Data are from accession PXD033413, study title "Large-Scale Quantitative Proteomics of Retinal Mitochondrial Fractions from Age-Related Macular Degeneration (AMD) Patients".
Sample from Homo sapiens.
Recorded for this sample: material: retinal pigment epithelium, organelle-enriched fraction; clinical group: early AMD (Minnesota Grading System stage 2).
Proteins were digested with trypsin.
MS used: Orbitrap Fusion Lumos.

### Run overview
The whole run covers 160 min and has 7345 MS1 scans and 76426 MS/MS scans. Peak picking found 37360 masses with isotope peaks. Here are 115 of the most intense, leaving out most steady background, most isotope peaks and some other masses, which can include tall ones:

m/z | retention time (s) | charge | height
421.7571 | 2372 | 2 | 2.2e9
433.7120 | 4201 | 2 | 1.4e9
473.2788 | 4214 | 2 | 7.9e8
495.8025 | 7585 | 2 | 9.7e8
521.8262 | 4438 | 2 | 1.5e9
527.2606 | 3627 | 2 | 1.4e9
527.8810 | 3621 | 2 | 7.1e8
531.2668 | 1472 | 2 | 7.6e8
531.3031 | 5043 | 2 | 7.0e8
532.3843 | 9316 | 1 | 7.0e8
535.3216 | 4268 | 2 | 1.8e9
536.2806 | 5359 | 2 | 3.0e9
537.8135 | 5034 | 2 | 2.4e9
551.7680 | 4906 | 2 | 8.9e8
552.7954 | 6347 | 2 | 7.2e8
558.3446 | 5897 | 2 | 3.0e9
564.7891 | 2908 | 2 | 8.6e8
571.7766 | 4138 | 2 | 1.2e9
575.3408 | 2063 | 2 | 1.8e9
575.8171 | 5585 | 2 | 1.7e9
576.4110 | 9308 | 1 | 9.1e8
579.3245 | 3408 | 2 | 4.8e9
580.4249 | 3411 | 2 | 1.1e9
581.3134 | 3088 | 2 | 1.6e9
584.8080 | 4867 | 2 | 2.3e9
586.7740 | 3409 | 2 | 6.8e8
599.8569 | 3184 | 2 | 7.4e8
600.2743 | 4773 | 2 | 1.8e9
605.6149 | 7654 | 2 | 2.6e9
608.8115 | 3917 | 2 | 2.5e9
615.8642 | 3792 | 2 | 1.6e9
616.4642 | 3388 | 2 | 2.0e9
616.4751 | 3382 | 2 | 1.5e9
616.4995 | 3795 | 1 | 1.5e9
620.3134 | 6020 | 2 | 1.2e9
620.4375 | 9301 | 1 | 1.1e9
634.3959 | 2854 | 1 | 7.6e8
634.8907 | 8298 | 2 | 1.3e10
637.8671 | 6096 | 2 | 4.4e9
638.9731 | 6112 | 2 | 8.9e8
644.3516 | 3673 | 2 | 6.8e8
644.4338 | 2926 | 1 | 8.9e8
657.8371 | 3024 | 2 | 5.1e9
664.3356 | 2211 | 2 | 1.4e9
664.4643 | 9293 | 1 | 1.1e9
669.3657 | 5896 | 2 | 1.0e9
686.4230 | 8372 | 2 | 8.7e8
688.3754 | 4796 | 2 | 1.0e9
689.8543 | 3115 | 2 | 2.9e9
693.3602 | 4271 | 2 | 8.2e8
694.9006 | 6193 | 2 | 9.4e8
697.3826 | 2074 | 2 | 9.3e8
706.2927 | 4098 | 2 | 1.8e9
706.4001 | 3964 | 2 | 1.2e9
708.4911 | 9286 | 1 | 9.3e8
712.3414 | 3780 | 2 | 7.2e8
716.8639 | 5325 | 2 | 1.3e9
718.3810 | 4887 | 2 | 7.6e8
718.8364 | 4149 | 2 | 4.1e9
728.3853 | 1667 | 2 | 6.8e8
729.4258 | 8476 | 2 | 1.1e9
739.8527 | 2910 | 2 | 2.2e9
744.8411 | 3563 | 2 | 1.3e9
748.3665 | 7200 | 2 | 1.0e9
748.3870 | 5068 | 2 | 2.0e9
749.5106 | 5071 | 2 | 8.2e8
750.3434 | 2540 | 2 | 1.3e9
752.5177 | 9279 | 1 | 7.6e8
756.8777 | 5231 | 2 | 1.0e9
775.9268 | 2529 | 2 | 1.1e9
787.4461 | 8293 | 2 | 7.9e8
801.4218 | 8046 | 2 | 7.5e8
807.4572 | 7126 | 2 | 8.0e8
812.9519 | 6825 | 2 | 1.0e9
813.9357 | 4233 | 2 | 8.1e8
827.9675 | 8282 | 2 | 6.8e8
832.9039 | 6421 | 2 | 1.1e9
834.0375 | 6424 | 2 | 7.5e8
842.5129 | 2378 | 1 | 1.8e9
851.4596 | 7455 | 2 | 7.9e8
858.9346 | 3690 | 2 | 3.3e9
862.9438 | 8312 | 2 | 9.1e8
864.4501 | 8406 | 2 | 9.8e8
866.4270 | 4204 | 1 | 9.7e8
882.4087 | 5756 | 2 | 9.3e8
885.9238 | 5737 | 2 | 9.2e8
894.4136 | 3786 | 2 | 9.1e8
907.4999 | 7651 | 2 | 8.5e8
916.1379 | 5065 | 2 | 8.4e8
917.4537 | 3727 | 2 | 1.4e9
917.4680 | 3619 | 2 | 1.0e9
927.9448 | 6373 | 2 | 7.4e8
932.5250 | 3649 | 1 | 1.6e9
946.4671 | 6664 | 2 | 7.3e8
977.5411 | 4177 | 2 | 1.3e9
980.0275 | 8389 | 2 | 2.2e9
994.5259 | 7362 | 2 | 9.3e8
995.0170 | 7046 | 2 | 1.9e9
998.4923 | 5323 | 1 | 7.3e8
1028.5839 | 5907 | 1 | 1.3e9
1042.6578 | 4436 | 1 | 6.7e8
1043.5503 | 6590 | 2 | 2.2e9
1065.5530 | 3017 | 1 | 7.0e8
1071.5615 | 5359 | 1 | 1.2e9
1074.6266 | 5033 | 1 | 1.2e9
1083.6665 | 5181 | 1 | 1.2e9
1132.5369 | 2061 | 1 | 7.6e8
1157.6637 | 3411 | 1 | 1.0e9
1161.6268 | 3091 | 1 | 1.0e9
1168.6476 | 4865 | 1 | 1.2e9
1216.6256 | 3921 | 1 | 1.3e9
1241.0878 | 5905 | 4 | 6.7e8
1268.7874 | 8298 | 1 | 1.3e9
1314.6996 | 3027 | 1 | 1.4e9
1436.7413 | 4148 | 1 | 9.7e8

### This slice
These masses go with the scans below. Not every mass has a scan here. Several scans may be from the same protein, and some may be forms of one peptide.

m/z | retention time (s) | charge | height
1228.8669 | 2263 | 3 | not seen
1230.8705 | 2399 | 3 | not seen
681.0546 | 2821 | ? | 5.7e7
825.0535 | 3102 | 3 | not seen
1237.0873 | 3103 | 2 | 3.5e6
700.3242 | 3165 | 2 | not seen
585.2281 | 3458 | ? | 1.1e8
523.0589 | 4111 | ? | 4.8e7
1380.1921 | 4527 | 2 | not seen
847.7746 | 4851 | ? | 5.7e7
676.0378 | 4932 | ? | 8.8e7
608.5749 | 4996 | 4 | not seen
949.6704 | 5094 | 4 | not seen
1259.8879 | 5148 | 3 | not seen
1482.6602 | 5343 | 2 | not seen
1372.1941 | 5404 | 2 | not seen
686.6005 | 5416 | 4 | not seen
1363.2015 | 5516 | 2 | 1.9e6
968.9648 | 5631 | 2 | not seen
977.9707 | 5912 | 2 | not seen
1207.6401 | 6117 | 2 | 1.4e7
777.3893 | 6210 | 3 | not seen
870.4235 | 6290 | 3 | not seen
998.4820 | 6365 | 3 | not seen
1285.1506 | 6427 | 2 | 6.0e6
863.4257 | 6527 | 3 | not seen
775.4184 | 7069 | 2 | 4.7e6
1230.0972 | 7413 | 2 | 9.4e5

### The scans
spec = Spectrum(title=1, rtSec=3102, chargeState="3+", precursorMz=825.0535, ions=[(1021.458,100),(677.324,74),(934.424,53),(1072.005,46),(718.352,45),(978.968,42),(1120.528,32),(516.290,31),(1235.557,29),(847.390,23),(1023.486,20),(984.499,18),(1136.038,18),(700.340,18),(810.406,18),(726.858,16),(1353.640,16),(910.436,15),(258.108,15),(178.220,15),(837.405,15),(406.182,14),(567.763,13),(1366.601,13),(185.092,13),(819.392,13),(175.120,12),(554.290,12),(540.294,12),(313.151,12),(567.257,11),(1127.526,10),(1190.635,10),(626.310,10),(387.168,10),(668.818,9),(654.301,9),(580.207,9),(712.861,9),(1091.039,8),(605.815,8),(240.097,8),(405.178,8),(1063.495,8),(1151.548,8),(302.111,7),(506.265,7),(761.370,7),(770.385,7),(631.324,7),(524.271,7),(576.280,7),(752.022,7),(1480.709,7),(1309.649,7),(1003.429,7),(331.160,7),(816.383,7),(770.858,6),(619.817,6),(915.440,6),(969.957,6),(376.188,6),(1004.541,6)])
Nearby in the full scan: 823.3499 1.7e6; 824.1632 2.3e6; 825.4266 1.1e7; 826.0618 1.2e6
Likeliest peptide: TTQWHRPSLMDVSSESDNNIR [99%]
Protein: E3 ubiquitin-protein ligase NEDD4-like (NEDD4L, Q96PU5)
Fragment assignments: 175.120 -> y1; 185.092 -> b2-H2O; 313.151 -> b3-H2O; 331.160 -> b3; 516.290 -> y4; 554.290 -> b9 2+; 619.817 -> b10 2+; 626.310 -> a5; 631.324 -> y5; 654.301 -> b5; 668.818 -> b11-NH3 2+; 677.324 -> b11 2+; 700.340 -> y6-H2O; 718.352 -> y6; 726.858 -> b12 2+; 761.370 -> b13-H2O 2+; 810.406 -> b6; 847.390 -> y7; 910.436 -> y16 2+; 934.424 -> y8; 969.957 -> y17-H2O 2+; 978.968 -> y17 2+; 1021.458 -> y9; 1063.495 -> y18-NH3 2+; 1072.005 -> y18 2+; 1120.528 -> y10; 1127.526 -> y19-NH3 2+; 1136.038 -> y19 2+; 1235.557 -> y11; 1353.640 -> b11; 1366.601 -> y12

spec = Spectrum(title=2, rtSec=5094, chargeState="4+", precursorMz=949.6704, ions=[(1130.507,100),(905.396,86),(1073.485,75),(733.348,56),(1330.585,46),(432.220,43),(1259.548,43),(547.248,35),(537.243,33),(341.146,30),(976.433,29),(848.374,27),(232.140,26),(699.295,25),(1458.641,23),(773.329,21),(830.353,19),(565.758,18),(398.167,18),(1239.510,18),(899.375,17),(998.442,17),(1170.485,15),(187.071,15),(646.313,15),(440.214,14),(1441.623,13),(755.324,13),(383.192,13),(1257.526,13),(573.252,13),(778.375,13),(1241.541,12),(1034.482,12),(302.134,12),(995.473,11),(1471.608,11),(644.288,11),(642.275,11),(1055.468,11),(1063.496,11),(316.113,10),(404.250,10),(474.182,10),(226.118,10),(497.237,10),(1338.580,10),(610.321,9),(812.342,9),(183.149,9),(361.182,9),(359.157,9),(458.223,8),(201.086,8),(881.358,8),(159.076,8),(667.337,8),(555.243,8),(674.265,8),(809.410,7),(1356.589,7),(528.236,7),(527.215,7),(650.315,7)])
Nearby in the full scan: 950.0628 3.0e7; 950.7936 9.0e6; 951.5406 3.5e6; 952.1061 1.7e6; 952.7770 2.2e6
Likeliest peptide: VGDSVDAEGPAGDSVDAEGPLGDNIQAEGPAGDSVDAEGR [99%]
Protein: Chloride intracellular channel protein 6 (CLIC6, Q96NY7)
Fragment assignments: 159.076 -> int. DA-CO; 187.071 -> int. DA; 201.086 -> int. AE; 226.118 -> int. GPA; 232.140 -> y2; 302.134 -> int. DSV; 316.113 -> int. DAE; 341.146 -> b4-H2O; 359.157 -> b4; 361.182 -> y3; 383.192 -> int. PLGD; 432.220 -> y4; 440.214 -> b5-H2O; 458.223 -> b5; 497.237 -> int. PLGDN; 528.236 -> y11-H2O 2+; 537.243 -> y11 2+; 547.248 -> y5; 555.243 -> b6-H2O; 565.758 -> y12 2+; 573.252 -> b6; 610.321 -> int. PLGDNI; 644.288 -> b7; 646.313 -> y6; 733.348 -> y7; 755.324 -> b8-H2O; 773.329 -> b8; 812.342 -> b9-H2O; 830.353 -> b9; 848.374 -> y8; 905.396 -> y9; 976.433 -> y10; 998.442 -> b11; 1034.482 -> y21 2+; 1055.468 -> b12; 1073.485 -> y11; 1130.507 -> y12; 1170.485 -> b13; 1239.510 -> b14-H2O; 1241.541 -> y13-H2O; 1257.526 -> b14; 1259.548 -> y13; 1330.585 -> y14; 1338.580 -> b15-H2O; 1356.589 -> b15; 1441.623 -> y15-NH3; 1458.641 -> y15; 1471.608 -> b16

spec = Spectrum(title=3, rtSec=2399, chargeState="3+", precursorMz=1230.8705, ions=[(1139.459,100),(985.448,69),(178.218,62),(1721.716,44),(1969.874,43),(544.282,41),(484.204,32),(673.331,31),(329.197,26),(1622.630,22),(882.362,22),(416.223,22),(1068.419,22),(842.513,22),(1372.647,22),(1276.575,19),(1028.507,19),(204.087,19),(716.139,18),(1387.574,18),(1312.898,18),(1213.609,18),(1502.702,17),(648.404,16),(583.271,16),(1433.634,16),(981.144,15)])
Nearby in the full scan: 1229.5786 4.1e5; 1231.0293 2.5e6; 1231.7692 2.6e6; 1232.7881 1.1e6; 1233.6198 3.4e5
Likeliest peptide: GAHGETEAEEGAPEGAEVPQGGEETS[Formyl]GAQQVEGASPGR [30%] or GAHGETEAEEGAPEGAEVPQGGEET[Formyl]SGAQQVEGASPGR [10%]
The peaks do not settle the modification site.
Protein: Chloride intracellular channel protein 6 (CLIC6, Q96NY7), if the peptide is right
Fragment assignments under the best match: 329.197 -> y3; 416.223 -> y4; 484.204 -> int. PEGAE; 544.282 -> y6; 583.271 -> int. PEGAEV; 673.331 -> y7; 882.362 -> b9; 985.448 -> y20 2+; 1028.507 -> y10; 1068.419 -> b11; 1139.459 -> b12; 1276.575 -> y26 2+; 1372.647 -> y14; 1387.574 -> b29-NH3 2+; 1622.630 -> b17; 1721.716 -> b18; 1969.874 -> y20

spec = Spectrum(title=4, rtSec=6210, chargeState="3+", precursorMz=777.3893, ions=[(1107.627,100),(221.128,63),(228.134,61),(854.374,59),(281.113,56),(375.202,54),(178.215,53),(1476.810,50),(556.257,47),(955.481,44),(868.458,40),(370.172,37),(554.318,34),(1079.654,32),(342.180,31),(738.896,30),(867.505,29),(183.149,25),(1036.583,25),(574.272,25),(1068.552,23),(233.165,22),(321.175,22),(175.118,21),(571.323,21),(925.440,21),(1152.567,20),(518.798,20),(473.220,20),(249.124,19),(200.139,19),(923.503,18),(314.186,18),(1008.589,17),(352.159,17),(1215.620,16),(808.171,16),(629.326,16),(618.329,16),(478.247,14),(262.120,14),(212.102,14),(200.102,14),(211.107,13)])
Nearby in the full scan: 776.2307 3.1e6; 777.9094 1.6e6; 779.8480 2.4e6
Likeliest peptide: RKPADLQNLAPGTNPPFMTFD [90%]
Protein: Chloride intracellular channel protein 6 (CLIC6, Q96NY7)
Fragment assignments: 281.113 -> y2; 342.180 -> int. PPF; 370.172 -> int. PGTN; 473.220 -> int. PPFM; 518.798 -> b9 2+; 554.318 -> b10 2+; 574.272 -> int. PPFMT; 738.896 -> b14 2+; 854.374 -> y7; 923.503 -> b8; 1008.589 -> a9; 1036.583 -> b9; 1107.627 -> b10; 1476.810 -> b14

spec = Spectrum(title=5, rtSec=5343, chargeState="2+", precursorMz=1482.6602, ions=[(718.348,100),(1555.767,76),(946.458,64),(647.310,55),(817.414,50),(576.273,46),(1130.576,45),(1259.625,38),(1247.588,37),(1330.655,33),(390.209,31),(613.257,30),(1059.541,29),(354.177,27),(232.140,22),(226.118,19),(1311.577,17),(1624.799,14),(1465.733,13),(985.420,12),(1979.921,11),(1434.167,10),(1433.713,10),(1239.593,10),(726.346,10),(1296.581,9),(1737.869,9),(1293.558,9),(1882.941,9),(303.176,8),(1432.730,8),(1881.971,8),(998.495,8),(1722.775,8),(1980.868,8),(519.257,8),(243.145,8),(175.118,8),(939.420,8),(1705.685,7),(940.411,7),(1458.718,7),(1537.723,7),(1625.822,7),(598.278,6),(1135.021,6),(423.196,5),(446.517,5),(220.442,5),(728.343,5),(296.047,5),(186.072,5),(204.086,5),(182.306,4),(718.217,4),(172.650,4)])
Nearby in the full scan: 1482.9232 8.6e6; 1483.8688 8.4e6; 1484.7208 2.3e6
Likeliest peptide: VSGEPQQSGDGSLS[Phospho]PQAEAIEVAAGESAGR [98%]
Protein: Chloride intracellular channel protein 6 (CLIC6, Q96NY7)
Fragment assignments: 175.118 -> y1; 226.118 -> b3-H2O; 232.140 -> y2; 303.176 -> y3; 354.177 -> int. PQQ; 390.209 -> y4; 519.257 -> y5; 576.273 -> y6; 598.278 -> b6; 613.257 -> int. PQQSGD; 647.310 -> y7; 718.348 -> y8; 726.346 -> b7; 817.414 -> y9; 946.458 -> y10; 985.420 -> b10; 1059.541 -> y11; 1130.576 -> y12; 1247.588 -> y26-H3PO4 2+; 1259.625 -> y13; 1296.581 -> y26 2+; 1311.577 -> b14-H3PO4; 1330.655 -> y14; 1458.718 -> y15; 1555.767 -> y16; 1624.799 -> y17-H3PO4; 1705.685 -> b17; 1722.775 -> y17; 1737.869 -> y18-H3PO4; 1979.921 -> y20

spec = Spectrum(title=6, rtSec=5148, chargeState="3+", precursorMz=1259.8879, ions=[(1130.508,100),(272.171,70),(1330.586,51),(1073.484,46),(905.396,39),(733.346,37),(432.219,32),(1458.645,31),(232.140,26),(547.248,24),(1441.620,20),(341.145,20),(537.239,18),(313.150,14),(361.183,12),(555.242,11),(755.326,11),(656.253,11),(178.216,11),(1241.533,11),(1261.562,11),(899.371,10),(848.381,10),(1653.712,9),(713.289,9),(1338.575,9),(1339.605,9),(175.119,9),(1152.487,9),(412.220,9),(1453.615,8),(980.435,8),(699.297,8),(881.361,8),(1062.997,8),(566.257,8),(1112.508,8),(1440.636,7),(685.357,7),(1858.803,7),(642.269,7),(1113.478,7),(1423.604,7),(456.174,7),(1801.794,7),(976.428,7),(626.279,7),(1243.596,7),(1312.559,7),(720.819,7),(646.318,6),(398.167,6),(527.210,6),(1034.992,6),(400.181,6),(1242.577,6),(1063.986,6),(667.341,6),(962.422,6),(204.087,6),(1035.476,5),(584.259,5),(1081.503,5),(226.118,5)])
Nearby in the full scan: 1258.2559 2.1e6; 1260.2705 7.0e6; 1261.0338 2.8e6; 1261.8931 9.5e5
Likeliest peptide: VGDSVD[Dehydrated]AEGPAGDSVDAEGPLGDNIQAEGPAGDSVDAEGR [40%] or VGD[Dehydrated]SVDAEGPAGDSVDAEGPLGDNIQAEGPAGDSVDAEGR [35%] or VGDS[Dehydrated]VDAEGPAGDSVDAEGPLGDNIQAEGPAGDSVDAEGR [10%]
The peaks do not settle the modification site.
Protein: Chloride intracellular channel protein 6 (CLIC6, Q96NY7)
Fragment assignments under the best match: 175.119 -> y1; 226.118 -> int. GPA; 232.140 -> y2; 341.145 -> b4-H2O; 361.183 -> y3; 400.181 -> int. LGDN; 432.219 -> y4; 537.239 -> y11 2+; 547.248 -> y5; 555.242 -> b6; 626.279 -> b7; 646.318 -> y6; 720.819 -> y15-H2O 2+; 733.346 -> y7; 755.326 -> b8; 848.381 -> y8; 905.396 -> y9; 962.422 -> b11-H2O; 976.428 -> y10; 980.435 -> b11; 1062.997 -> y22 2+; 1073.484 -> y11; 1112.508 -> y12-H2O; 1113.478 -> y12-NH3; 1130.508 -> y12; 1152.487 -> b13; 1241.533 -> y13-H2O; 1261.562 -> y26-NH3 2+; 1312.559 -> y14-H2O; 1330.586 -> y14; 1338.575 -> b15; 1440.636 -> y15-H2O; 1441.620 -> y15-NH3; 1453.615 -> b16; 1458.645 -> y15; 1653.712 -> b18

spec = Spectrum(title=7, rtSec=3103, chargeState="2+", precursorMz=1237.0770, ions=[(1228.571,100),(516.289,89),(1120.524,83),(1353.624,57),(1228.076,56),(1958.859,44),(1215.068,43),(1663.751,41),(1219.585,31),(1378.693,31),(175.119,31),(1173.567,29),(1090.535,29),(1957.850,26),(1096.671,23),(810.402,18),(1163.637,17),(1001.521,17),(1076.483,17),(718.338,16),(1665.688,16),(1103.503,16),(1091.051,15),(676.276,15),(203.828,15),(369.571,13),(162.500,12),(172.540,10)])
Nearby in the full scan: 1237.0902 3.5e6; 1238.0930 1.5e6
The same neutral mass as scan 1, in a different charge state and at about the same time. Shared peaks include that scan's b6, b11, y1, y4, y6 and y10.
Likeliest peptide: TTQWHRPSLMDVSSESDNNIR [90%]
Protein: E3 ubiquitin-protein ligase NEDD4-like (NEDD4L, Q96PU5)
Fragment assignments: 175.119 -> y1; 516.289 -> y4; 718.338 -> y6; 810.402 -> b6; 1090.535 -> b9-NH3; 1103.503 -> y10-NH3; 1120.524 -> y10; 1228.076 -> prec-H2O 2+; 1228.571 -> prec-NH3 2+; 1353.624 -> b11; 1663.751 -> y15; 1957.850 -> b17; 1958.859 -> b17 isotope

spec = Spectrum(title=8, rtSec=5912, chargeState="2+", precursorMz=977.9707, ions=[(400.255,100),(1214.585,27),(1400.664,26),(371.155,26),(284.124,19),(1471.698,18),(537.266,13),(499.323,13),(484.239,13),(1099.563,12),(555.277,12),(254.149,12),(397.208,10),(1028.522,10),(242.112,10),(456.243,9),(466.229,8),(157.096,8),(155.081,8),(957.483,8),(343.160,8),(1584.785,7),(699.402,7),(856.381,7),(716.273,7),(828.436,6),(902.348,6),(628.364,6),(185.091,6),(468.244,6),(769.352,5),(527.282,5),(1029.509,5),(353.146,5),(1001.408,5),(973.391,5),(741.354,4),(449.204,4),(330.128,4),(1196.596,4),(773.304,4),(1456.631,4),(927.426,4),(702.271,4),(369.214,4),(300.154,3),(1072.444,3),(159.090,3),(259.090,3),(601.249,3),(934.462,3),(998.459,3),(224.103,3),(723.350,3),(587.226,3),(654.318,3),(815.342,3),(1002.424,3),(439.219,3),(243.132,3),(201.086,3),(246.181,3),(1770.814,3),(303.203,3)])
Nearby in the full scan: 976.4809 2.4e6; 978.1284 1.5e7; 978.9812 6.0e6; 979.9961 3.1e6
Likeliest peptide: SPGELAWDAAEEAEVPGVK [99%]
Protein: Chloride intracellular channel protein 6 (CLIC6, Q96NY7)
Fragment assignments: 155.081 -> int. PG; 157.096 -> a2; 159.090 -> immonium W; 185.091 -> b2; 201.086 -> int. AE; 224.103 -> b3-H2O; 242.112 -> b3; 243.132 -> int. EL; 246.181 -> y2; 254.149 -> int. VPG; 259.090 -> int. EE; 284.124 -> int. PGE; 300.154 -> int. GEL; 303.203 -> y3; 330.128 -> int. AEE; 343.160 -> a4; 353.146 -> b4-H2O; 371.155 -> b4; 397.208 -> int. PGEL; 400.255 -> y4; 456.243 -> a5; 466.229 -> b5-H2O; 468.244 -> int. PGELA; 484.239 -> b5; 499.323 -> y5; 527.282 -> a6; 537.266 -> b6-H2O; 555.277 -> b6; 628.364 -> y6; 654.318 -> int. PGELAW; 699.402 -> y7; 723.350 -> b7-H2O; 741.354 -> b7; 828.436 -> y8; 856.381 -> b8; 927.426 -> b9; 934.462 -> y18 2+; 957.483 -> y9; 998.459 -> b10; 1028.522 -> y10; 1099.563 -> y11; 1214.585 -> y12; 1400.664 -> y13; 1456.631 -> b14; 1471.698 -> y14; 1584.785 -> y15

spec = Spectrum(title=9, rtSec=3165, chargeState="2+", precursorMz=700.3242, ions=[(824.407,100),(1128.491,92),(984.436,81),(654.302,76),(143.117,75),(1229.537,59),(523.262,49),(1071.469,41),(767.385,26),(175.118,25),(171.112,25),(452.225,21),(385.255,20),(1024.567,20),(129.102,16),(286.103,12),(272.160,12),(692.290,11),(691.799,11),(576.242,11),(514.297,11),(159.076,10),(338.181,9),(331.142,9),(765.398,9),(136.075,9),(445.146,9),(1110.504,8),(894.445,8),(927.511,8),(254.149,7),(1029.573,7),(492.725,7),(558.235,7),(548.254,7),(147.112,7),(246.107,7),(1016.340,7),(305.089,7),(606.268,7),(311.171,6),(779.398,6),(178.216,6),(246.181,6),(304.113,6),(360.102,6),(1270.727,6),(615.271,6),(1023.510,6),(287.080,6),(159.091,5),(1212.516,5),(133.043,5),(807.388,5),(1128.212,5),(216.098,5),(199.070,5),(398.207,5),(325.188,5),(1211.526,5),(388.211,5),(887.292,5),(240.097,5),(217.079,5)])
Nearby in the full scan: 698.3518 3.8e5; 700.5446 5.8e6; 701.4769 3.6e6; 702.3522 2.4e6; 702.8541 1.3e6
Likeliest peptide: GITGSC[Carbamidomethyl]GLMANYR [99%]
Protein: Malonyl-CoA decarboxylase, mitochondrial (MLYCD, O95822)
Fragment assignments: 133.043 -> immonium C(cam); 136.075 -> immonium Y; 143.117 -> a2; 159.076 -> int. TG; 171.112 -> b2; 175.118 -> y1; 246.107 -> int. TGS; 254.149 -> b3-H2O; 272.160 -> b3; 287.080 -> int. GSC[Carbamidomethyl]-H2O; 305.089 -> int. GSC[Carbamidomethyl]; 311.171 -> b4-H2O; 331.142 -> int. C[Carbamidomethyl]GL; 338.181 -> y2; 398.207 -> b5-H2O; 452.225 -> y3; 492.725 -> y8 2+; 523.262 -> y4; 558.235 -> b6-H2O; 576.242 -> b6; 606.268 -> y11-H2O 2+; 615.271 -> y11 2+; 654.302 -> y5; 767.385 -> y6; 807.388 -> y7-NH3; 824.407 -> y7; 984.436 -> y8; 1071.469 -> y9; 1128.491 -> y10; 1211.526 -> y11-H2O; 1212.516 -> y11-NH3; 1229.537 -> y11

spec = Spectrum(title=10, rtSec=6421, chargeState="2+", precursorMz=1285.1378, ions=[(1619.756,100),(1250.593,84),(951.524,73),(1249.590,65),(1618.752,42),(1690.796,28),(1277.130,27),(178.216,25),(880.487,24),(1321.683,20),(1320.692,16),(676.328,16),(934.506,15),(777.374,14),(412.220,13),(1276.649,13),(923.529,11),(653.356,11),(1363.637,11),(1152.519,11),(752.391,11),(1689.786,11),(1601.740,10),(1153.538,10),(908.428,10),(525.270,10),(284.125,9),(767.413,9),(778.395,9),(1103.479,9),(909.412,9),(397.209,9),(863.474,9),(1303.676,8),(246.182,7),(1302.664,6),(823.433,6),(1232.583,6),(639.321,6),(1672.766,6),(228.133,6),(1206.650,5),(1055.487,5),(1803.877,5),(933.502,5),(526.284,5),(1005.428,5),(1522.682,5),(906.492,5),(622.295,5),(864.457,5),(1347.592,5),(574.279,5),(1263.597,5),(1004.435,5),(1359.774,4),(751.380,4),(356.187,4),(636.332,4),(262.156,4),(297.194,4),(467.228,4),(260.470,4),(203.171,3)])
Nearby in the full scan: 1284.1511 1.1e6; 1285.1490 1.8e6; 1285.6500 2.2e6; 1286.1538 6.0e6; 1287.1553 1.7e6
Likeliest peptide: KPADLQNLAPGTNPPFMTFD[Dehydrated]GEVK [55%] or KPADLQNLAPGTNPPFMTFDGE[Dehydrated]VK [25%]
The peaks do not settle the modification site.
Protein: Chloride intracellular channel protein 6 (CLIC6, Q96NY7)
Fragment assignments under the best match: 228.133 -> int. NL; 246.182 -> y2; 284.125 -> int. PAD; 297.194 -> b3; 397.209 -> int. PADL; 412.220 -> b4; 467.228 -> int. PGTNP; 525.270 -> int. PADLQ; 636.332 -> b6-NH3; 653.356 -> b6; 676.328 -> y6; 767.413 -> b7; 777.374 -> y7; 863.474 -> b8-NH3; 880.487 -> b8; 908.428 -> y8; 923.529 -> a9; 933.502 -> b9-H2O; 934.506 -> b9-NH3; 951.524 -> b9; 1055.487 -> y9; 1152.519 -> y10; 1153.538 -> b22-H2O 2+; 1206.650 -> b12; 1232.583 -> y11-NH3; 1249.590 -> y11; 1250.593 -> y11 isotope; 1276.649 -> prec-NH3 2+; 1302.664 -> b13-H2O; 1303.676 -> b13-NH3; 1320.692 -> b13; 1363.637 -> y12; 1601.740 -> y15-NH3; 1618.752 -> y15; 1672.766 -> y16-NH3; 1689.786 -> y16

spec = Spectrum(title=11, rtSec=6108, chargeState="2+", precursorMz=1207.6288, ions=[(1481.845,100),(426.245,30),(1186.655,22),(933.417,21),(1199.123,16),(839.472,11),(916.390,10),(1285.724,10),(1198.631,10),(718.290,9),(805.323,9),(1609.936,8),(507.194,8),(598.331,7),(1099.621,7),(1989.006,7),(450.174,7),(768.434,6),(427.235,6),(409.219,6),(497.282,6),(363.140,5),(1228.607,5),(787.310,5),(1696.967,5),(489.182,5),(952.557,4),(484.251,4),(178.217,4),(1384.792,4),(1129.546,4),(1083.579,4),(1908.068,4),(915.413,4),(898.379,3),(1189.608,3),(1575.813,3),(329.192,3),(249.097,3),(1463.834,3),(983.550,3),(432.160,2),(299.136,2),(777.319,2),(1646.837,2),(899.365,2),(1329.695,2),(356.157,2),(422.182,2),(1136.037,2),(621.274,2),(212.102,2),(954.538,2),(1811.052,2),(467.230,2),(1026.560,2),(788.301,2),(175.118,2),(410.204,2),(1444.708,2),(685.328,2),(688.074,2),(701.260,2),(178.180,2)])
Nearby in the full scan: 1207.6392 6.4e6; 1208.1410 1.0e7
Likeliest peptide: [Gln->pyro-Glu]-QHNSGPNSKPVVSFIAGLTAPPGR [99%]
Protein: Succinate--CoA ligase [ADP/GDP-forming] subunit alpha, mitochondrial (SUCLG1, P53597)
Fragment assignments: 175.118 -> y1; 212.102 -> int. PN; 249.097 -> b2; 299.136 -> int. PNS; 329.192 -> y3; 356.157 -> int. NSGP; 363.140 -> b3; 409.219 -> y4-NH3; 426.245 -> y4; 432.160 -> b4-H2O; 450.174 -> b4; 489.182 -> b5-H2O; 497.282 -> y5; 507.194 -> b5; 598.331 -> y6; 701.260 -> b7-NH3; 718.290 -> b7; 768.434 -> y8; 787.310 -> b8-H2O; 788.301 -> b8-NH3; 805.323 -> b8; 839.472 -> y9; 915.413 -> b9-H2O; 916.390 -> b9-NH3; 933.417 -> b9; 952.557 -> y10; 954.538 -> y19 2+; 1026.560 -> y21 2+; 1083.579 -> y22 2+; 1099.621 -> y11; 1129.546 -> b11; 1186.655 -> y12; 1198.631 -> prec-H2O 2+; 1199.123 -> prec-NH3 2+; 1228.607 -> b12; 1285.724 -> y13; 1384.792 -> y14; 1444.708 -> b14-H2O; 1463.834 -> y15-H2O; 1481.845 -> y15; 1609.936 -> y16; 1646.837 -> b16; 1696.967 -> y17; 1908.068 -> y19; 1989.006 -> b20

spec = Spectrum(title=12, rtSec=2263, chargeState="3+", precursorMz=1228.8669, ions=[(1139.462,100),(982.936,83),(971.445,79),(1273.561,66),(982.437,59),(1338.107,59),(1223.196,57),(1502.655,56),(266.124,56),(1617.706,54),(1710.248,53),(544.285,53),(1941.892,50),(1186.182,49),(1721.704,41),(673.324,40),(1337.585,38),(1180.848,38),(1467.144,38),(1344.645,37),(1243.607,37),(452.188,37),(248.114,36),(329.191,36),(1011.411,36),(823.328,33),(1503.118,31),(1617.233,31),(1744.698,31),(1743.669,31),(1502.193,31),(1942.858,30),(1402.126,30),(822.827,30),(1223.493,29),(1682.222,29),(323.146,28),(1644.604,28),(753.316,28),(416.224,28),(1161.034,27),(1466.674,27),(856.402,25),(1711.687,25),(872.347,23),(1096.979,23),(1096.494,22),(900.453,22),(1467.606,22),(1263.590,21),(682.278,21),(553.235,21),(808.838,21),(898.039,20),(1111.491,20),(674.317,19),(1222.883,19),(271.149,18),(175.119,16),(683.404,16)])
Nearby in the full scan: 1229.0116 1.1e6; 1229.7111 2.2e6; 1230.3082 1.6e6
Likeliest peptide: GAHGETEAEEGAPEGAEVPQGGEETSGAQQVEGASPGR + a sodium ion in place of a proton (+21.982 Da) (site open) [90%]
Protein: Chloride intracellular channel protein 6 (CLIC6, Q96NY7)
Fragment assignments: 175.119 -> y1; 248.114 -> b3-H2O; 266.124 -> b3; 323.146 -> b4; 329.191 -> y3; 416.224 -> y4; 452.188 -> b5; 544.285 -> y6; 553.235 -> b6; 673.324 -> y7; 682.278 -> b7; 753.316 -> b8; 822.827 -> b17 2+; 823.328 -> b17 2+ isotope; 872.347 -> b18 2+; 900.453 -> y9; 971.445 -> y20 2+; 1011.411 -> b10; 1096.494 -> y22 2+; 1139.462 -> b12; 1186.182 -> y36 3+; 1222.883 -> prec-H2O 3+; 1223.196 -> prec-NH3 3+; 1243.607 -> y13; 1273.561 -> y26 2+; 1337.585 -> y28 2+; 1344.645 -> y14; 1402.126 -> y29 2+; 1710.248 -> y35 2+; 1941.892 -> y20

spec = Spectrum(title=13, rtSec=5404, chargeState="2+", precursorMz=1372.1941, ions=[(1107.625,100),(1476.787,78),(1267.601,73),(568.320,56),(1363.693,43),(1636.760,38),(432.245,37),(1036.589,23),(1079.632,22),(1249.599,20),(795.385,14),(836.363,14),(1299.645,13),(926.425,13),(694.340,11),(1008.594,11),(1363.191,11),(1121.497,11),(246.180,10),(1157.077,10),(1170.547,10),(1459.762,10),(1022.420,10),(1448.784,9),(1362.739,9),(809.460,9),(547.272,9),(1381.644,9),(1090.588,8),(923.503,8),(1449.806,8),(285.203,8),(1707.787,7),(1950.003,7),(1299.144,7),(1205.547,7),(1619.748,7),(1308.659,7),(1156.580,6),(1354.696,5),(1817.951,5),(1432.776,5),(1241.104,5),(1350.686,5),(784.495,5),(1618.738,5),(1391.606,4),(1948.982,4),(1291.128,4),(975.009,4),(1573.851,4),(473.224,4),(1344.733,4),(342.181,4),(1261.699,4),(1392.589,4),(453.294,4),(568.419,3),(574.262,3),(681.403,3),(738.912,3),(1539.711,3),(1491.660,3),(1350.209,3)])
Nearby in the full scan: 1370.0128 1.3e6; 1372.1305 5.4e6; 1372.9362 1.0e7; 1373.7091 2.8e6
Compared with scan 4, the neutral mass is about 413.23 Da heavier. Shared peaks include scan 4's b8, b9, b10 and b14. Moved by the same mass: scan 4's y2 to 694.340 (y6 here), y7 to 1267.601 (y11 here).
Likeliest peptide: RKPADLQNLAPGTNPPFMTFDGEVK [99%]
Protein: Chloride intracellular channel protein 6 (CLIC6, Q96NY7)
Fragment assignments: 246.180 -> y2; 285.203 -> b2; 342.181 -> int. PPF; 432.245 -> y4; 453.294 -> b4; 473.224 -> int. PPFM; 547.272 -> y5; 568.320 -> b5; 681.403 -> b6; 694.340 -> y6; 795.385 -> y7; 809.460 -> b7; 923.503 -> b8; 926.425 -> y8; 975.009 -> b18 2+; 1008.594 -> a9; 1036.589 -> b9; 1079.632 -> a10; 1090.588 -> b10-NH3; 1107.625 -> b10; 1156.580 -> b21 2+; 1157.077 -> b21 2+ isotope; 1170.547 -> y10; 1241.104 -> b23-NH3 2+; 1249.599 -> b23 2+; 1261.699 -> b12; 1267.601 -> y11; 1299.144 -> b24 2+; 1299.645 -> b24 2+ isotope; 1344.733 -> b13-H2O; 1362.739 -> b13; 1363.191 -> prec-H2O 2+; 1363.693 -> prec-NH3 2+; 1381.644 -> y12; 1459.762 -> b14-NH3; 1476.787 -> b14; 1539.711 -> y14; 1573.851 -> b15; 1619.748 -> y15-NH3; 1636.760 -> y15; 1707.787 -> y16; 1817.951 -> b17

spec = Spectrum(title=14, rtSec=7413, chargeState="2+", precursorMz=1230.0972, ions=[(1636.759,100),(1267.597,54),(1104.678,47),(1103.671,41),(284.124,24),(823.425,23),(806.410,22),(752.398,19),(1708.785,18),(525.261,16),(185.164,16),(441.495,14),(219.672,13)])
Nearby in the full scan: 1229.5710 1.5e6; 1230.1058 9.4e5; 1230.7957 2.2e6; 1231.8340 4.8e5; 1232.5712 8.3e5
Compared with scan 13, this peptide measures about 284.19 Da lighter. Recurring here: scan 13's y11 and y15. Moved by the same mass: that scan's b5 to 284.124 (b3 here), b7 to 525.261 (b5 here), b9 to 752.398 (b7 here), b10 to 823.425 (b8 here).
Likeliest peptide: PADLQNLAPGTNPPFMTFDGEVK [60%]
Protein: Chloride intracellular channel protein 6 (CLIC6, Q96NY7), if the peptide is right
Fragment assignments: 284.124 -> b3; 525.261 -> b5; 752.398 -> b7; 806.410 -> b8-NH3; 823.425 -> b8; 1267.597 -> y11; 1636.759 -> y15

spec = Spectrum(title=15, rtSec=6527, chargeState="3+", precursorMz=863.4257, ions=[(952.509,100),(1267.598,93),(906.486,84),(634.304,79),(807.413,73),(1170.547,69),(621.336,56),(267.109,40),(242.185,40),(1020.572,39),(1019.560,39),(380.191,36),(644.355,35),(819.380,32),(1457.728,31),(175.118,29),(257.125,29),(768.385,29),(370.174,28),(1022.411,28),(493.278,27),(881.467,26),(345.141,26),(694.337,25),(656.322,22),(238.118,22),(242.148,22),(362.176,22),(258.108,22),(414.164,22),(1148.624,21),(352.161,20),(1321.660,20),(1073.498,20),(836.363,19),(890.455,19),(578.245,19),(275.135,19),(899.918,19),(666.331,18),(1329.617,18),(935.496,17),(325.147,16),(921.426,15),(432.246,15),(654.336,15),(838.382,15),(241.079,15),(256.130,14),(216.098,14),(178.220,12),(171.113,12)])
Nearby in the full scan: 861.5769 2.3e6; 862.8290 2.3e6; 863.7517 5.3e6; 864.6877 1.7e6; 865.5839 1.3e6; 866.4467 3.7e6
Compared with scan 13, the neutral mass is about 155.12 Da lighter. The peaks in common include scan 13's y4, y6, y10 and y11. Shifted by that mass: that scan's b7 to 654.336 (b6 here), b8 to 768.385 (b7 here), b9 to 881.467 (b8 here), b10 to 952.509 (b9 here), b14 to 1321.660 (b13 here).
Likeliest peptide: KPADLQ[Deamidated]NLAPGTNPPFMTFDGEVK [50%] or KPADLQN[Deamidated]LAPGTNPPFMTFDGEVK [35%]
The peaks do not settle the modification site.
Protein: Chloride intracellular channel protein 6 (CLIC6, Q96NY7)
Fragment assignments under the best match: 238.118 -> int. PGT-H2O; 256.130 -> int. PGT; 432.246 -> y4; 634.304 -> y11 2+; 654.336 -> b6; 694.337 -> y6; 768.385 -> b7; 881.467 -> b8; 952.509 -> b9; 1073.498 -> y9; 1170.547 -> y10; 1267.598 -> y11; 1321.660 -> b13

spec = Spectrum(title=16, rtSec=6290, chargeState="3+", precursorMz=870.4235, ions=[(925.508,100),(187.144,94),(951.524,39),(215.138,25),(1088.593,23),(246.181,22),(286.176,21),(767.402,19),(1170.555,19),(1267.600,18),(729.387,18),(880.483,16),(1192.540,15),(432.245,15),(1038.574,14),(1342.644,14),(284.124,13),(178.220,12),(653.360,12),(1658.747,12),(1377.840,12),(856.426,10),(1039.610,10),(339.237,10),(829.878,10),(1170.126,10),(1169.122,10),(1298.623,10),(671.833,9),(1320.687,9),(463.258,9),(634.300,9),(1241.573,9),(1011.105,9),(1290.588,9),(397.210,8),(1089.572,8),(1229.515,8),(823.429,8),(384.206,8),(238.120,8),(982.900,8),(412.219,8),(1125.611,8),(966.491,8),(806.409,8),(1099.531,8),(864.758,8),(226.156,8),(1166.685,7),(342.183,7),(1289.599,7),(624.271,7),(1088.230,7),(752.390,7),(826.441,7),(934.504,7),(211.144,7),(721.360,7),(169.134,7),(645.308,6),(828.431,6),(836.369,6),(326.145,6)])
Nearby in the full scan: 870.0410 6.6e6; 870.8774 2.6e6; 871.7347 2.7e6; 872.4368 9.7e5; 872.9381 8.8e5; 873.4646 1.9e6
Likeliest peptide: none found

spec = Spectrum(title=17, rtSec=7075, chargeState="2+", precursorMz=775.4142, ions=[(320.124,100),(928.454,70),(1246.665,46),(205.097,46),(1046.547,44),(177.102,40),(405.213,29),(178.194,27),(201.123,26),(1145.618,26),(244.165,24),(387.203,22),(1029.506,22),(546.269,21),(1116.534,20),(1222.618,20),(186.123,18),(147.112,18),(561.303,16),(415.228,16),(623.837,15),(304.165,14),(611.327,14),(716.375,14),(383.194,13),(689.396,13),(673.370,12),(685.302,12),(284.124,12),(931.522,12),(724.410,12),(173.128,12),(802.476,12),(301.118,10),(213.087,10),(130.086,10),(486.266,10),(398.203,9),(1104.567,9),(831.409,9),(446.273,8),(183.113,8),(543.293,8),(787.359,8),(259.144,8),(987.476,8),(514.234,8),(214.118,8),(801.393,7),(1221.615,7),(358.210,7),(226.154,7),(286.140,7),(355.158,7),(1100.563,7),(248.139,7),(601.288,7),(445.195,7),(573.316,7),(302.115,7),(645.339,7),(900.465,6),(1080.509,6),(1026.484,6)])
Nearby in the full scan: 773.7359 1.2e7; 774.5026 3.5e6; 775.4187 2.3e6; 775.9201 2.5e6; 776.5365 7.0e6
Likeliest peptide: GFVTVDELKDWIK [99%]
Protein: Calumenin (CALU, O43852)
Fragment assignments: 130.086 -> y1-NH3; 147.112 -> y1; 173.128 -> int. VT-CO; 177.102 -> a2; 183.113 -> int. VT-H2O; 201.123 -> int. VT; 205.097 -> b2; 302.115 -> int. DW; 304.165 -> b3; 387.203 -> b4-H2O; 405.213 -> b4; 445.195 -> int. TVDE; 446.273 -> y3; 486.266 -> b5-H2O; 543.293 -> y4-H2O; 561.303 -> y4; 573.316 -> y9 2+; 623.837 -> y10 2+; 673.370 -> y11 2+; 689.396 -> y5; 802.476 -> y6; 931.522 -> y7; 1046.547 -> y8; 1104.567 -> b10; 1145.618 -> y9; 1246.665 -> y10

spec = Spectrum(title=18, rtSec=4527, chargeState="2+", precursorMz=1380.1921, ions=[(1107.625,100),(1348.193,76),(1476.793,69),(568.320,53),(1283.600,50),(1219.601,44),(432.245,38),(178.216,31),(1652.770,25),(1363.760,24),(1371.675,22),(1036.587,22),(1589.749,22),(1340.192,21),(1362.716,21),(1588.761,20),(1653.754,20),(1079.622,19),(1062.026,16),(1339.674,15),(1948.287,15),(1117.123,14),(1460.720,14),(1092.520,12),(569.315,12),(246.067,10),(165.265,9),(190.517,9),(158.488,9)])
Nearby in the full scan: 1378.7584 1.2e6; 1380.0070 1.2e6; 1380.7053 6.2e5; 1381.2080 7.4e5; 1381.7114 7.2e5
Compared with scan 13, the neutral mass is about 16.00 Da heavier. Recurring here: that scan's b5, b9, b10, b14 and y4. Shifted by that mass: that scan's y11 to 1283.600, y15 to 1652.770.
Likeliest peptide: RKPADLQNLAPGTNPPFM[Oxidation]TFDGEVK [60%]
Protein: Chloride intracellular channel protein 6 (CLIC6, Q96NY7), if the peptide is right
Fragment assignments: 432.245 -> y4; 568.320 -> b5; 1036.587 -> b9; 1107.625 -> b10; 1219.601 -> y11-CH4SO; 1283.600 -> y11; 1348.193 -> prec-CH4SO 2+; 1371.675 -> prec-NH3 2+; 1476.793 -> b14; 1588.761 -> y15-CH4SO; 1652.770 -> y15

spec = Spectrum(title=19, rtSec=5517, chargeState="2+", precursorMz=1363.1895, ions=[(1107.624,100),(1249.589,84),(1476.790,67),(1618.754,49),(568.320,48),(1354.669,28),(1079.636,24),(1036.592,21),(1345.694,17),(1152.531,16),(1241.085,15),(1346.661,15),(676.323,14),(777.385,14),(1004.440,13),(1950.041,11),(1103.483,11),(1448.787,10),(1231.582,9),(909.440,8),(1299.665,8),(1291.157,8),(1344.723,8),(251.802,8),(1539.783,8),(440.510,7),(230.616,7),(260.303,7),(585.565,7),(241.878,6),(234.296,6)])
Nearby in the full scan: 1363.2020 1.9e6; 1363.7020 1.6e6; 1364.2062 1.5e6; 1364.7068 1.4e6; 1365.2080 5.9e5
Likeliest peptide: RKPADLQNLAPGTNPPFMTFD[Dehydrated]GEVK [30%]
Protein: Chloride intracellular channel protein 6 (CLIC6, Q96NY7), if the peptide is right
Fragment assignments: 568.320 -> b5; 676.323 -> y6; 777.385 -> y7; 1036.592 -> b9; 1079.636 -> a10; 1107.624 -> b10; 1152.531 -> y10; 1231.582 -> y11-H2O; 1249.589 -> y11; 1344.723 -> b13-H2O; 1354.669 -> prec-NH3 2+; 1448.787 -> a14; 1476.790 -> b14; 1618.754 -> y15

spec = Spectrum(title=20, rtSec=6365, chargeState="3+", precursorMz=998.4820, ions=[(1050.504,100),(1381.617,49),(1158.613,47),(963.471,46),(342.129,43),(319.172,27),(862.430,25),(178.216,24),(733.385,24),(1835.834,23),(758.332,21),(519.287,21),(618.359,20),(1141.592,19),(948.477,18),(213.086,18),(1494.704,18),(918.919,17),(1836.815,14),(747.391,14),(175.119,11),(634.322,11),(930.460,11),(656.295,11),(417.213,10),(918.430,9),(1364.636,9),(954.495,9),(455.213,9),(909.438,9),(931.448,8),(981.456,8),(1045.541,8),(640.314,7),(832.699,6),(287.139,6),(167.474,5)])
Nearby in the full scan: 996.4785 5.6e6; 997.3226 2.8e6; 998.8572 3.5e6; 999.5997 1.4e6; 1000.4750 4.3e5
Likeliest peptide: KLDNYLNSPLPDEID[Dehydrated]AYSTEDVTVSGR [85%]
Protein: Chloride intracellular channel protein 6 (CLIC6, Q96NY7)
Fragment assignments: 175.119 -> y1; 213.086 -> int. PD; 319.172 -> y3; 342.129 -> int. PDE; 455.213 -> int. LPDE; 519.287 -> y5; 618.359 -> y6; 634.322 -> b5; 733.385 -> y7; 747.391 -> b6; 862.430 -> y8; 918.430 -> y17 2+; 930.460 -> b8-H2O; 931.448 -> b8-NH3; 948.477 -> b8; 963.471 -> y9; 1045.541 -> b9; 1050.504 -> y10; 1141.592 -> b10-NH3; 1158.613 -> b10; 1381.617 -> y13; 1494.704 -> y14; 1835.834 -> y17

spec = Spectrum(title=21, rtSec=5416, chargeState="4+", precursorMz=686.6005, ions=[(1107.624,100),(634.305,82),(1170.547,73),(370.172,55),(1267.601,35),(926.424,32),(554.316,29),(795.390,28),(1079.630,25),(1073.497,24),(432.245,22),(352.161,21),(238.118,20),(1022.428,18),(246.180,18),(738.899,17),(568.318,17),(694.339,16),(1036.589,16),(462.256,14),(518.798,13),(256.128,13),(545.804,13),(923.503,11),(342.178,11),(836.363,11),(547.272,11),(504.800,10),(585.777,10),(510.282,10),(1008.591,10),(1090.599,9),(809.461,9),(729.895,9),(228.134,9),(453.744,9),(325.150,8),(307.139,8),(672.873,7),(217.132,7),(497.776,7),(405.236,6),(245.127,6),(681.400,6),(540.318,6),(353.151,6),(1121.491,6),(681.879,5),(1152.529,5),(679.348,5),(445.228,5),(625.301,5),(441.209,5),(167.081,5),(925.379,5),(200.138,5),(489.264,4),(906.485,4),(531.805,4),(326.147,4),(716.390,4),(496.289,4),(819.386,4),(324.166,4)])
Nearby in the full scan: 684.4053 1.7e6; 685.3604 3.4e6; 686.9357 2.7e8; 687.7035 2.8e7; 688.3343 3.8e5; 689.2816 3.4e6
The same neutral mass as scan 13, at another charge and at about the same time. Recurring here: that scan's y2, y4, y5, y6, y7, y8, y10 and y11.
Likeliest peptide: RKPADLQNLAPGTNPPFMTFDGEVK [99%]
Protein: Chloride intracellular channel protein 6 (CLIC6, Q96NY7)
Fragment assignments: 200.138 -> int. NL-CO; 217.132 -> int. PF-CO; 228.134 -> int. NL; 238.118 -> int. PGT-H2O; 245.127 -> int. PF; 246.180 -> y2; 256.128 -> int. PGT; 342.178 -> int. PPF; 370.172 -> int. PGTN; 405.236 -> b7 2+; 432.245 -> y4; 453.744 -> b8-NH3 2+; 462.256 -> b8 2+; 510.282 -> b9-NH3 2+; 518.798 -> b9 2+; 545.804 -> b10-NH3 2+; 547.272 -> y5; 554.316 -> b10 2+; 568.318 -> b5; 585.777 -> y10 2+; 625.301 -> y11-H2O 2+; 634.305 -> y11 2+; 672.873 -> b13-H2O 2+; 681.400 -> b6; 681.879 -> b13 2+; 694.339 -> y6; 729.895 -> b14-H2O 2+; 738.899 -> b14 2+; 795.390 -> y7; 809.461 -> b7; 906.485 -> b8-NH3; 923.503 -> b8; 926.424 -> y8; 1008.591 -> a9; 1036.589 -> b9; 1073.497 -> y9; 1079.630 -> a10; 1090.599 -> b10-NH3; 1107.624 -> b10; 1152.529 -> y10-H2O; 1170.547 -> y10; 1267.601 -> y11

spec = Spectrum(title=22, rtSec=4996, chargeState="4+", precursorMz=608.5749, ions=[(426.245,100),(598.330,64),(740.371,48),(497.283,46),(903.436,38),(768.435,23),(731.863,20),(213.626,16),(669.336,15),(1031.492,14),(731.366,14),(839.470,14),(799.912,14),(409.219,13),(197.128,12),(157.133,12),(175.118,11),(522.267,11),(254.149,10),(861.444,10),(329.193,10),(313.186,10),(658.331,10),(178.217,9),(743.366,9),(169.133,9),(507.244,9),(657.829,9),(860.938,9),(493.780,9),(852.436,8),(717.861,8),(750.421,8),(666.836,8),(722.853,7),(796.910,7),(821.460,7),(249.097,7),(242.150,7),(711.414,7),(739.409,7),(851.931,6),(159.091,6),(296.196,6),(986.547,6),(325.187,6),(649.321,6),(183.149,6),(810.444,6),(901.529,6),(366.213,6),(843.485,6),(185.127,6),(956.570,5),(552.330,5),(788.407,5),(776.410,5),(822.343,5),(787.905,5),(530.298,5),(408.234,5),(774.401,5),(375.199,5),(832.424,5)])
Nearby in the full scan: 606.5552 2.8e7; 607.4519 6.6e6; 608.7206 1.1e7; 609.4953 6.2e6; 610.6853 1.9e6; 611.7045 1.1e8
Compared with scan 11, the neutral mass is about 17.03 Da heavier. The peaks in common include that scan's y1, y3, y4, y5, y6, y8 and y9. Shifted by that mass: scan 11's b8 to 822.343.
Likeliest peptide: QHNSGPNSKPVVSFIAGLTAPPGR [90%]
Protein: Succinate--CoA ligase [ADP/GDP-forming] subunit alpha, mitochondrial (SUCLG1, P53597)
Fragment assignments: 157.133 -> int. IA-CO; 169.133 -> int. PV-CO; 175.118 -> y1; 185.127 -> int. IA; 197.128 -> int. PV; 213.626 -> y4 2+; 242.150 -> int. IAG; 249.097 -> b2-NH3; 296.196 -> int. PVV; 313.186 -> int. SKP; 329.193 -> y3; 408.234 -> y4-H2O; 409.219 -> y4-NH3; 426.245 -> y4; 497.283 -> y5; 530.298 -> int. PVVSF; 598.330 -> y6; 657.829 -> b13-H2O 2+; 658.331 -> b13-H2O 2+ isotope; 666.836 -> b13 2+; 711.414 -> y7; 731.366 -> b14-H2O 2+; 731.863 -> b14-NH3 2+; 740.371 -> b14 2+; 750.421 -> y8-H2O; 768.435 -> y8; 787.905 -> b15-H2O 2+; 788.407 -> b15-NH3 2+; 796.910 -> b15 2+; 821.460 -> y9-H2O; 822.343 -> b8; 832.424 -> b16 2+; 839.470 -> y9; 851.931 -> b17-H2O 2+; 852.436 -> b17-NH3 2+; 860.938 -> b17 2+; 861.444 -> b17 2+ isotope

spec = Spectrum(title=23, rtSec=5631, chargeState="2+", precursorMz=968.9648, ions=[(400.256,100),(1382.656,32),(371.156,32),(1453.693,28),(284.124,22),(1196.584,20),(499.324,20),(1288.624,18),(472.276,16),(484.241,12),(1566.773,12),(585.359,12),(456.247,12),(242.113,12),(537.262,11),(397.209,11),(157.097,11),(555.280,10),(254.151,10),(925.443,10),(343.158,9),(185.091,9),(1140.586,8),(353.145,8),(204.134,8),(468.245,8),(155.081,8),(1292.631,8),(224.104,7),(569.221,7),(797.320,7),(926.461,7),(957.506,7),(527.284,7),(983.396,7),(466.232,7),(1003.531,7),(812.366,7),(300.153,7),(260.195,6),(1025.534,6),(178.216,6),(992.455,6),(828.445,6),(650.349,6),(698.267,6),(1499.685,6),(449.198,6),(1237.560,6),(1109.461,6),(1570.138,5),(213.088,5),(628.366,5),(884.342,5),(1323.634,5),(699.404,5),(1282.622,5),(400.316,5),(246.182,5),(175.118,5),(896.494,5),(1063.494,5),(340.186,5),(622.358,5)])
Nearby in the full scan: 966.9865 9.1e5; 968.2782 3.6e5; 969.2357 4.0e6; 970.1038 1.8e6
Relative to scan 8, this peptide measures about 18.01 Da lighter. Shared peaks include scan 8's b5, b6, y2, y4, y5, y6, y7 and y8. Shifted by that mass, divided by the ion's charge: that scan's y12 to 1196.584, y13 to 1382.656, y14 to 1453.693, y15 to 1566.773, y18 2+ to 925.443.
Likeliest peptide: SPGELAWD[Dehydrated]AAEEAEVPGVK [75%] or SPGELAWDAAE[Dehydrated]EAEVPGVK [10%]
The peaks do not settle the modification site.
Protein: Chloride intracellular channel protein 6 (CLIC6, Q96NY7)
Fragment assignments under the best match: 155.081 -> int. PG; 157.097 -> a2; 185.091 -> b2; 224.104 -> b3-H2O; 242.113 -> b3; 246.182 -> y2; 254.151 -> int. VPG; 284.124 -> int. PGE; 300.153 -> int. GEL; 353.145 -> b4-H2O; 371.156 -> b4; 397.209 -> int. PGEL; 400.256 -> y4; 456.247 -> a5; 466.232 -> b5-H2O; 468.245 -> int. PGELA; 484.241 -> b5; 499.324 -> y5; 527.284 -> a6; 537.262 -> b6-H2O; 555.280 -> b6; 628.366 -> y6; 699.404 -> y7; 828.445 -> y8; 925.443 -> y18 2+; 1196.584 -> y12; 1382.656 -> y13; 1453.693 -> y14; 1566.773 -> y15

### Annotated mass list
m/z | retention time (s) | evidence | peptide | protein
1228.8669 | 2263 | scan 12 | GAHGETEAEEGAPEGAEVPQGGEETSGAQQVEGASPGR with a sodium ion in place of a proton (+21.982 Da); the site is not settled | CLIC6
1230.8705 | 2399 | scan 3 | GAHGETEAEEGAPEGAEVPQGGEETS[Formyl]GAQQVEGASPGR (only a guess) | CLIC6, if the peptide is right
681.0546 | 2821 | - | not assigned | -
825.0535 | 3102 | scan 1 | TTQWHRPSLMDVSSESDNNIR | NEDD4L
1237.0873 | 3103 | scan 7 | TTQWHRPSLMDVSSESDNNIR | NEDD4L
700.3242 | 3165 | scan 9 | GITGSC[Carbamidomethyl]GLMANYR | MLYCD
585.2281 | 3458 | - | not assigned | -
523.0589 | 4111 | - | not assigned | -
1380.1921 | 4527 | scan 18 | RKPADLQNLAPGTNPPFM[Oxidation]TFDGEVK (uncertain) | CLIC6, if the peptide is right
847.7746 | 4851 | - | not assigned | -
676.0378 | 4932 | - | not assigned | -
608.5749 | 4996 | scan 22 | QHNSGPNSKPVVSFIAGLTAPPGR | SUCLG1
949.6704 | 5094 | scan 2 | VGDSVDAEGPAGDSVDAEGPLGDNIQAEGPAGDSVDAEGR | CLIC6
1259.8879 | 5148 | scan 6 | VGDSVD[Dehydrated]AEGPAGDSVDAEGPLGDNIQAEGPAGDSVDAEGR (site uncertain) | CLIC6
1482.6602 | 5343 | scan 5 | VSGEPQQSGDGSLS[Phospho]PQAEAIEVAAGESAGR | CLIC6
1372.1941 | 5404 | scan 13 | RKPADLQNLAPGTNPPFMTFDGEVK | CLIC6
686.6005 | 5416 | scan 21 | RKPADLQNLAPGTNPPFMTFDGEVK | CLIC6
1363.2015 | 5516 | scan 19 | RKPADLQNLAPGTNPPFMTFD[Dehydrated]GEVK (only a guess) | CLIC6, if the peptide is right
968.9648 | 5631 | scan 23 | SPGELAWD[Dehydrated]AAEEAEVPGVK (site uncertain) | CLIC6
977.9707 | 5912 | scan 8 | SPGELAWDAAEEAEVPGVK | CLIC6
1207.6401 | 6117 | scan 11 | [Gln->pyro-Glu]-QHNSGPNSKPVVSFIAGLTAPPGR | SUCLG1
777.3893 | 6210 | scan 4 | RKPADLQNLAPGTNPPFMTFD | CLIC6
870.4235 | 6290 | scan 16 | not assigned | -
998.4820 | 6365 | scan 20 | KLDNYLNSPLPDEID[Dehydrated]AYSTEDVTVSGR | CLIC6
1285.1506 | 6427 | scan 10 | KPADLQNLAPGTNPPFMTFD[Dehydrated]GEVK (site uncertain) | CLIC6
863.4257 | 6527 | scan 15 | KPADLQ[Deamidated]NLAPGTNPPFMTFDGEVK (site uncertain) | CLIC6
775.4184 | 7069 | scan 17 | GFVTVDELKDWIK | CALU
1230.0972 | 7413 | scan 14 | PADLQNLAPGTNPPFMTFDGEVK (uncertain) | CLIC6, if the peptide is right

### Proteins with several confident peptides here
- Scans 2, 4, 5, 6, 8, 10, 12, 13, 15, 20, 21 and 23: 8 peptides of Chloride intracellular channel protein 6 (CLIC6, Q96NY7). These scans cover residues 78-115, 186-225, 292-340, 513-537 and 602-628 of its 704 residues. Scans 3, 14, 18 and 19 may belong here too.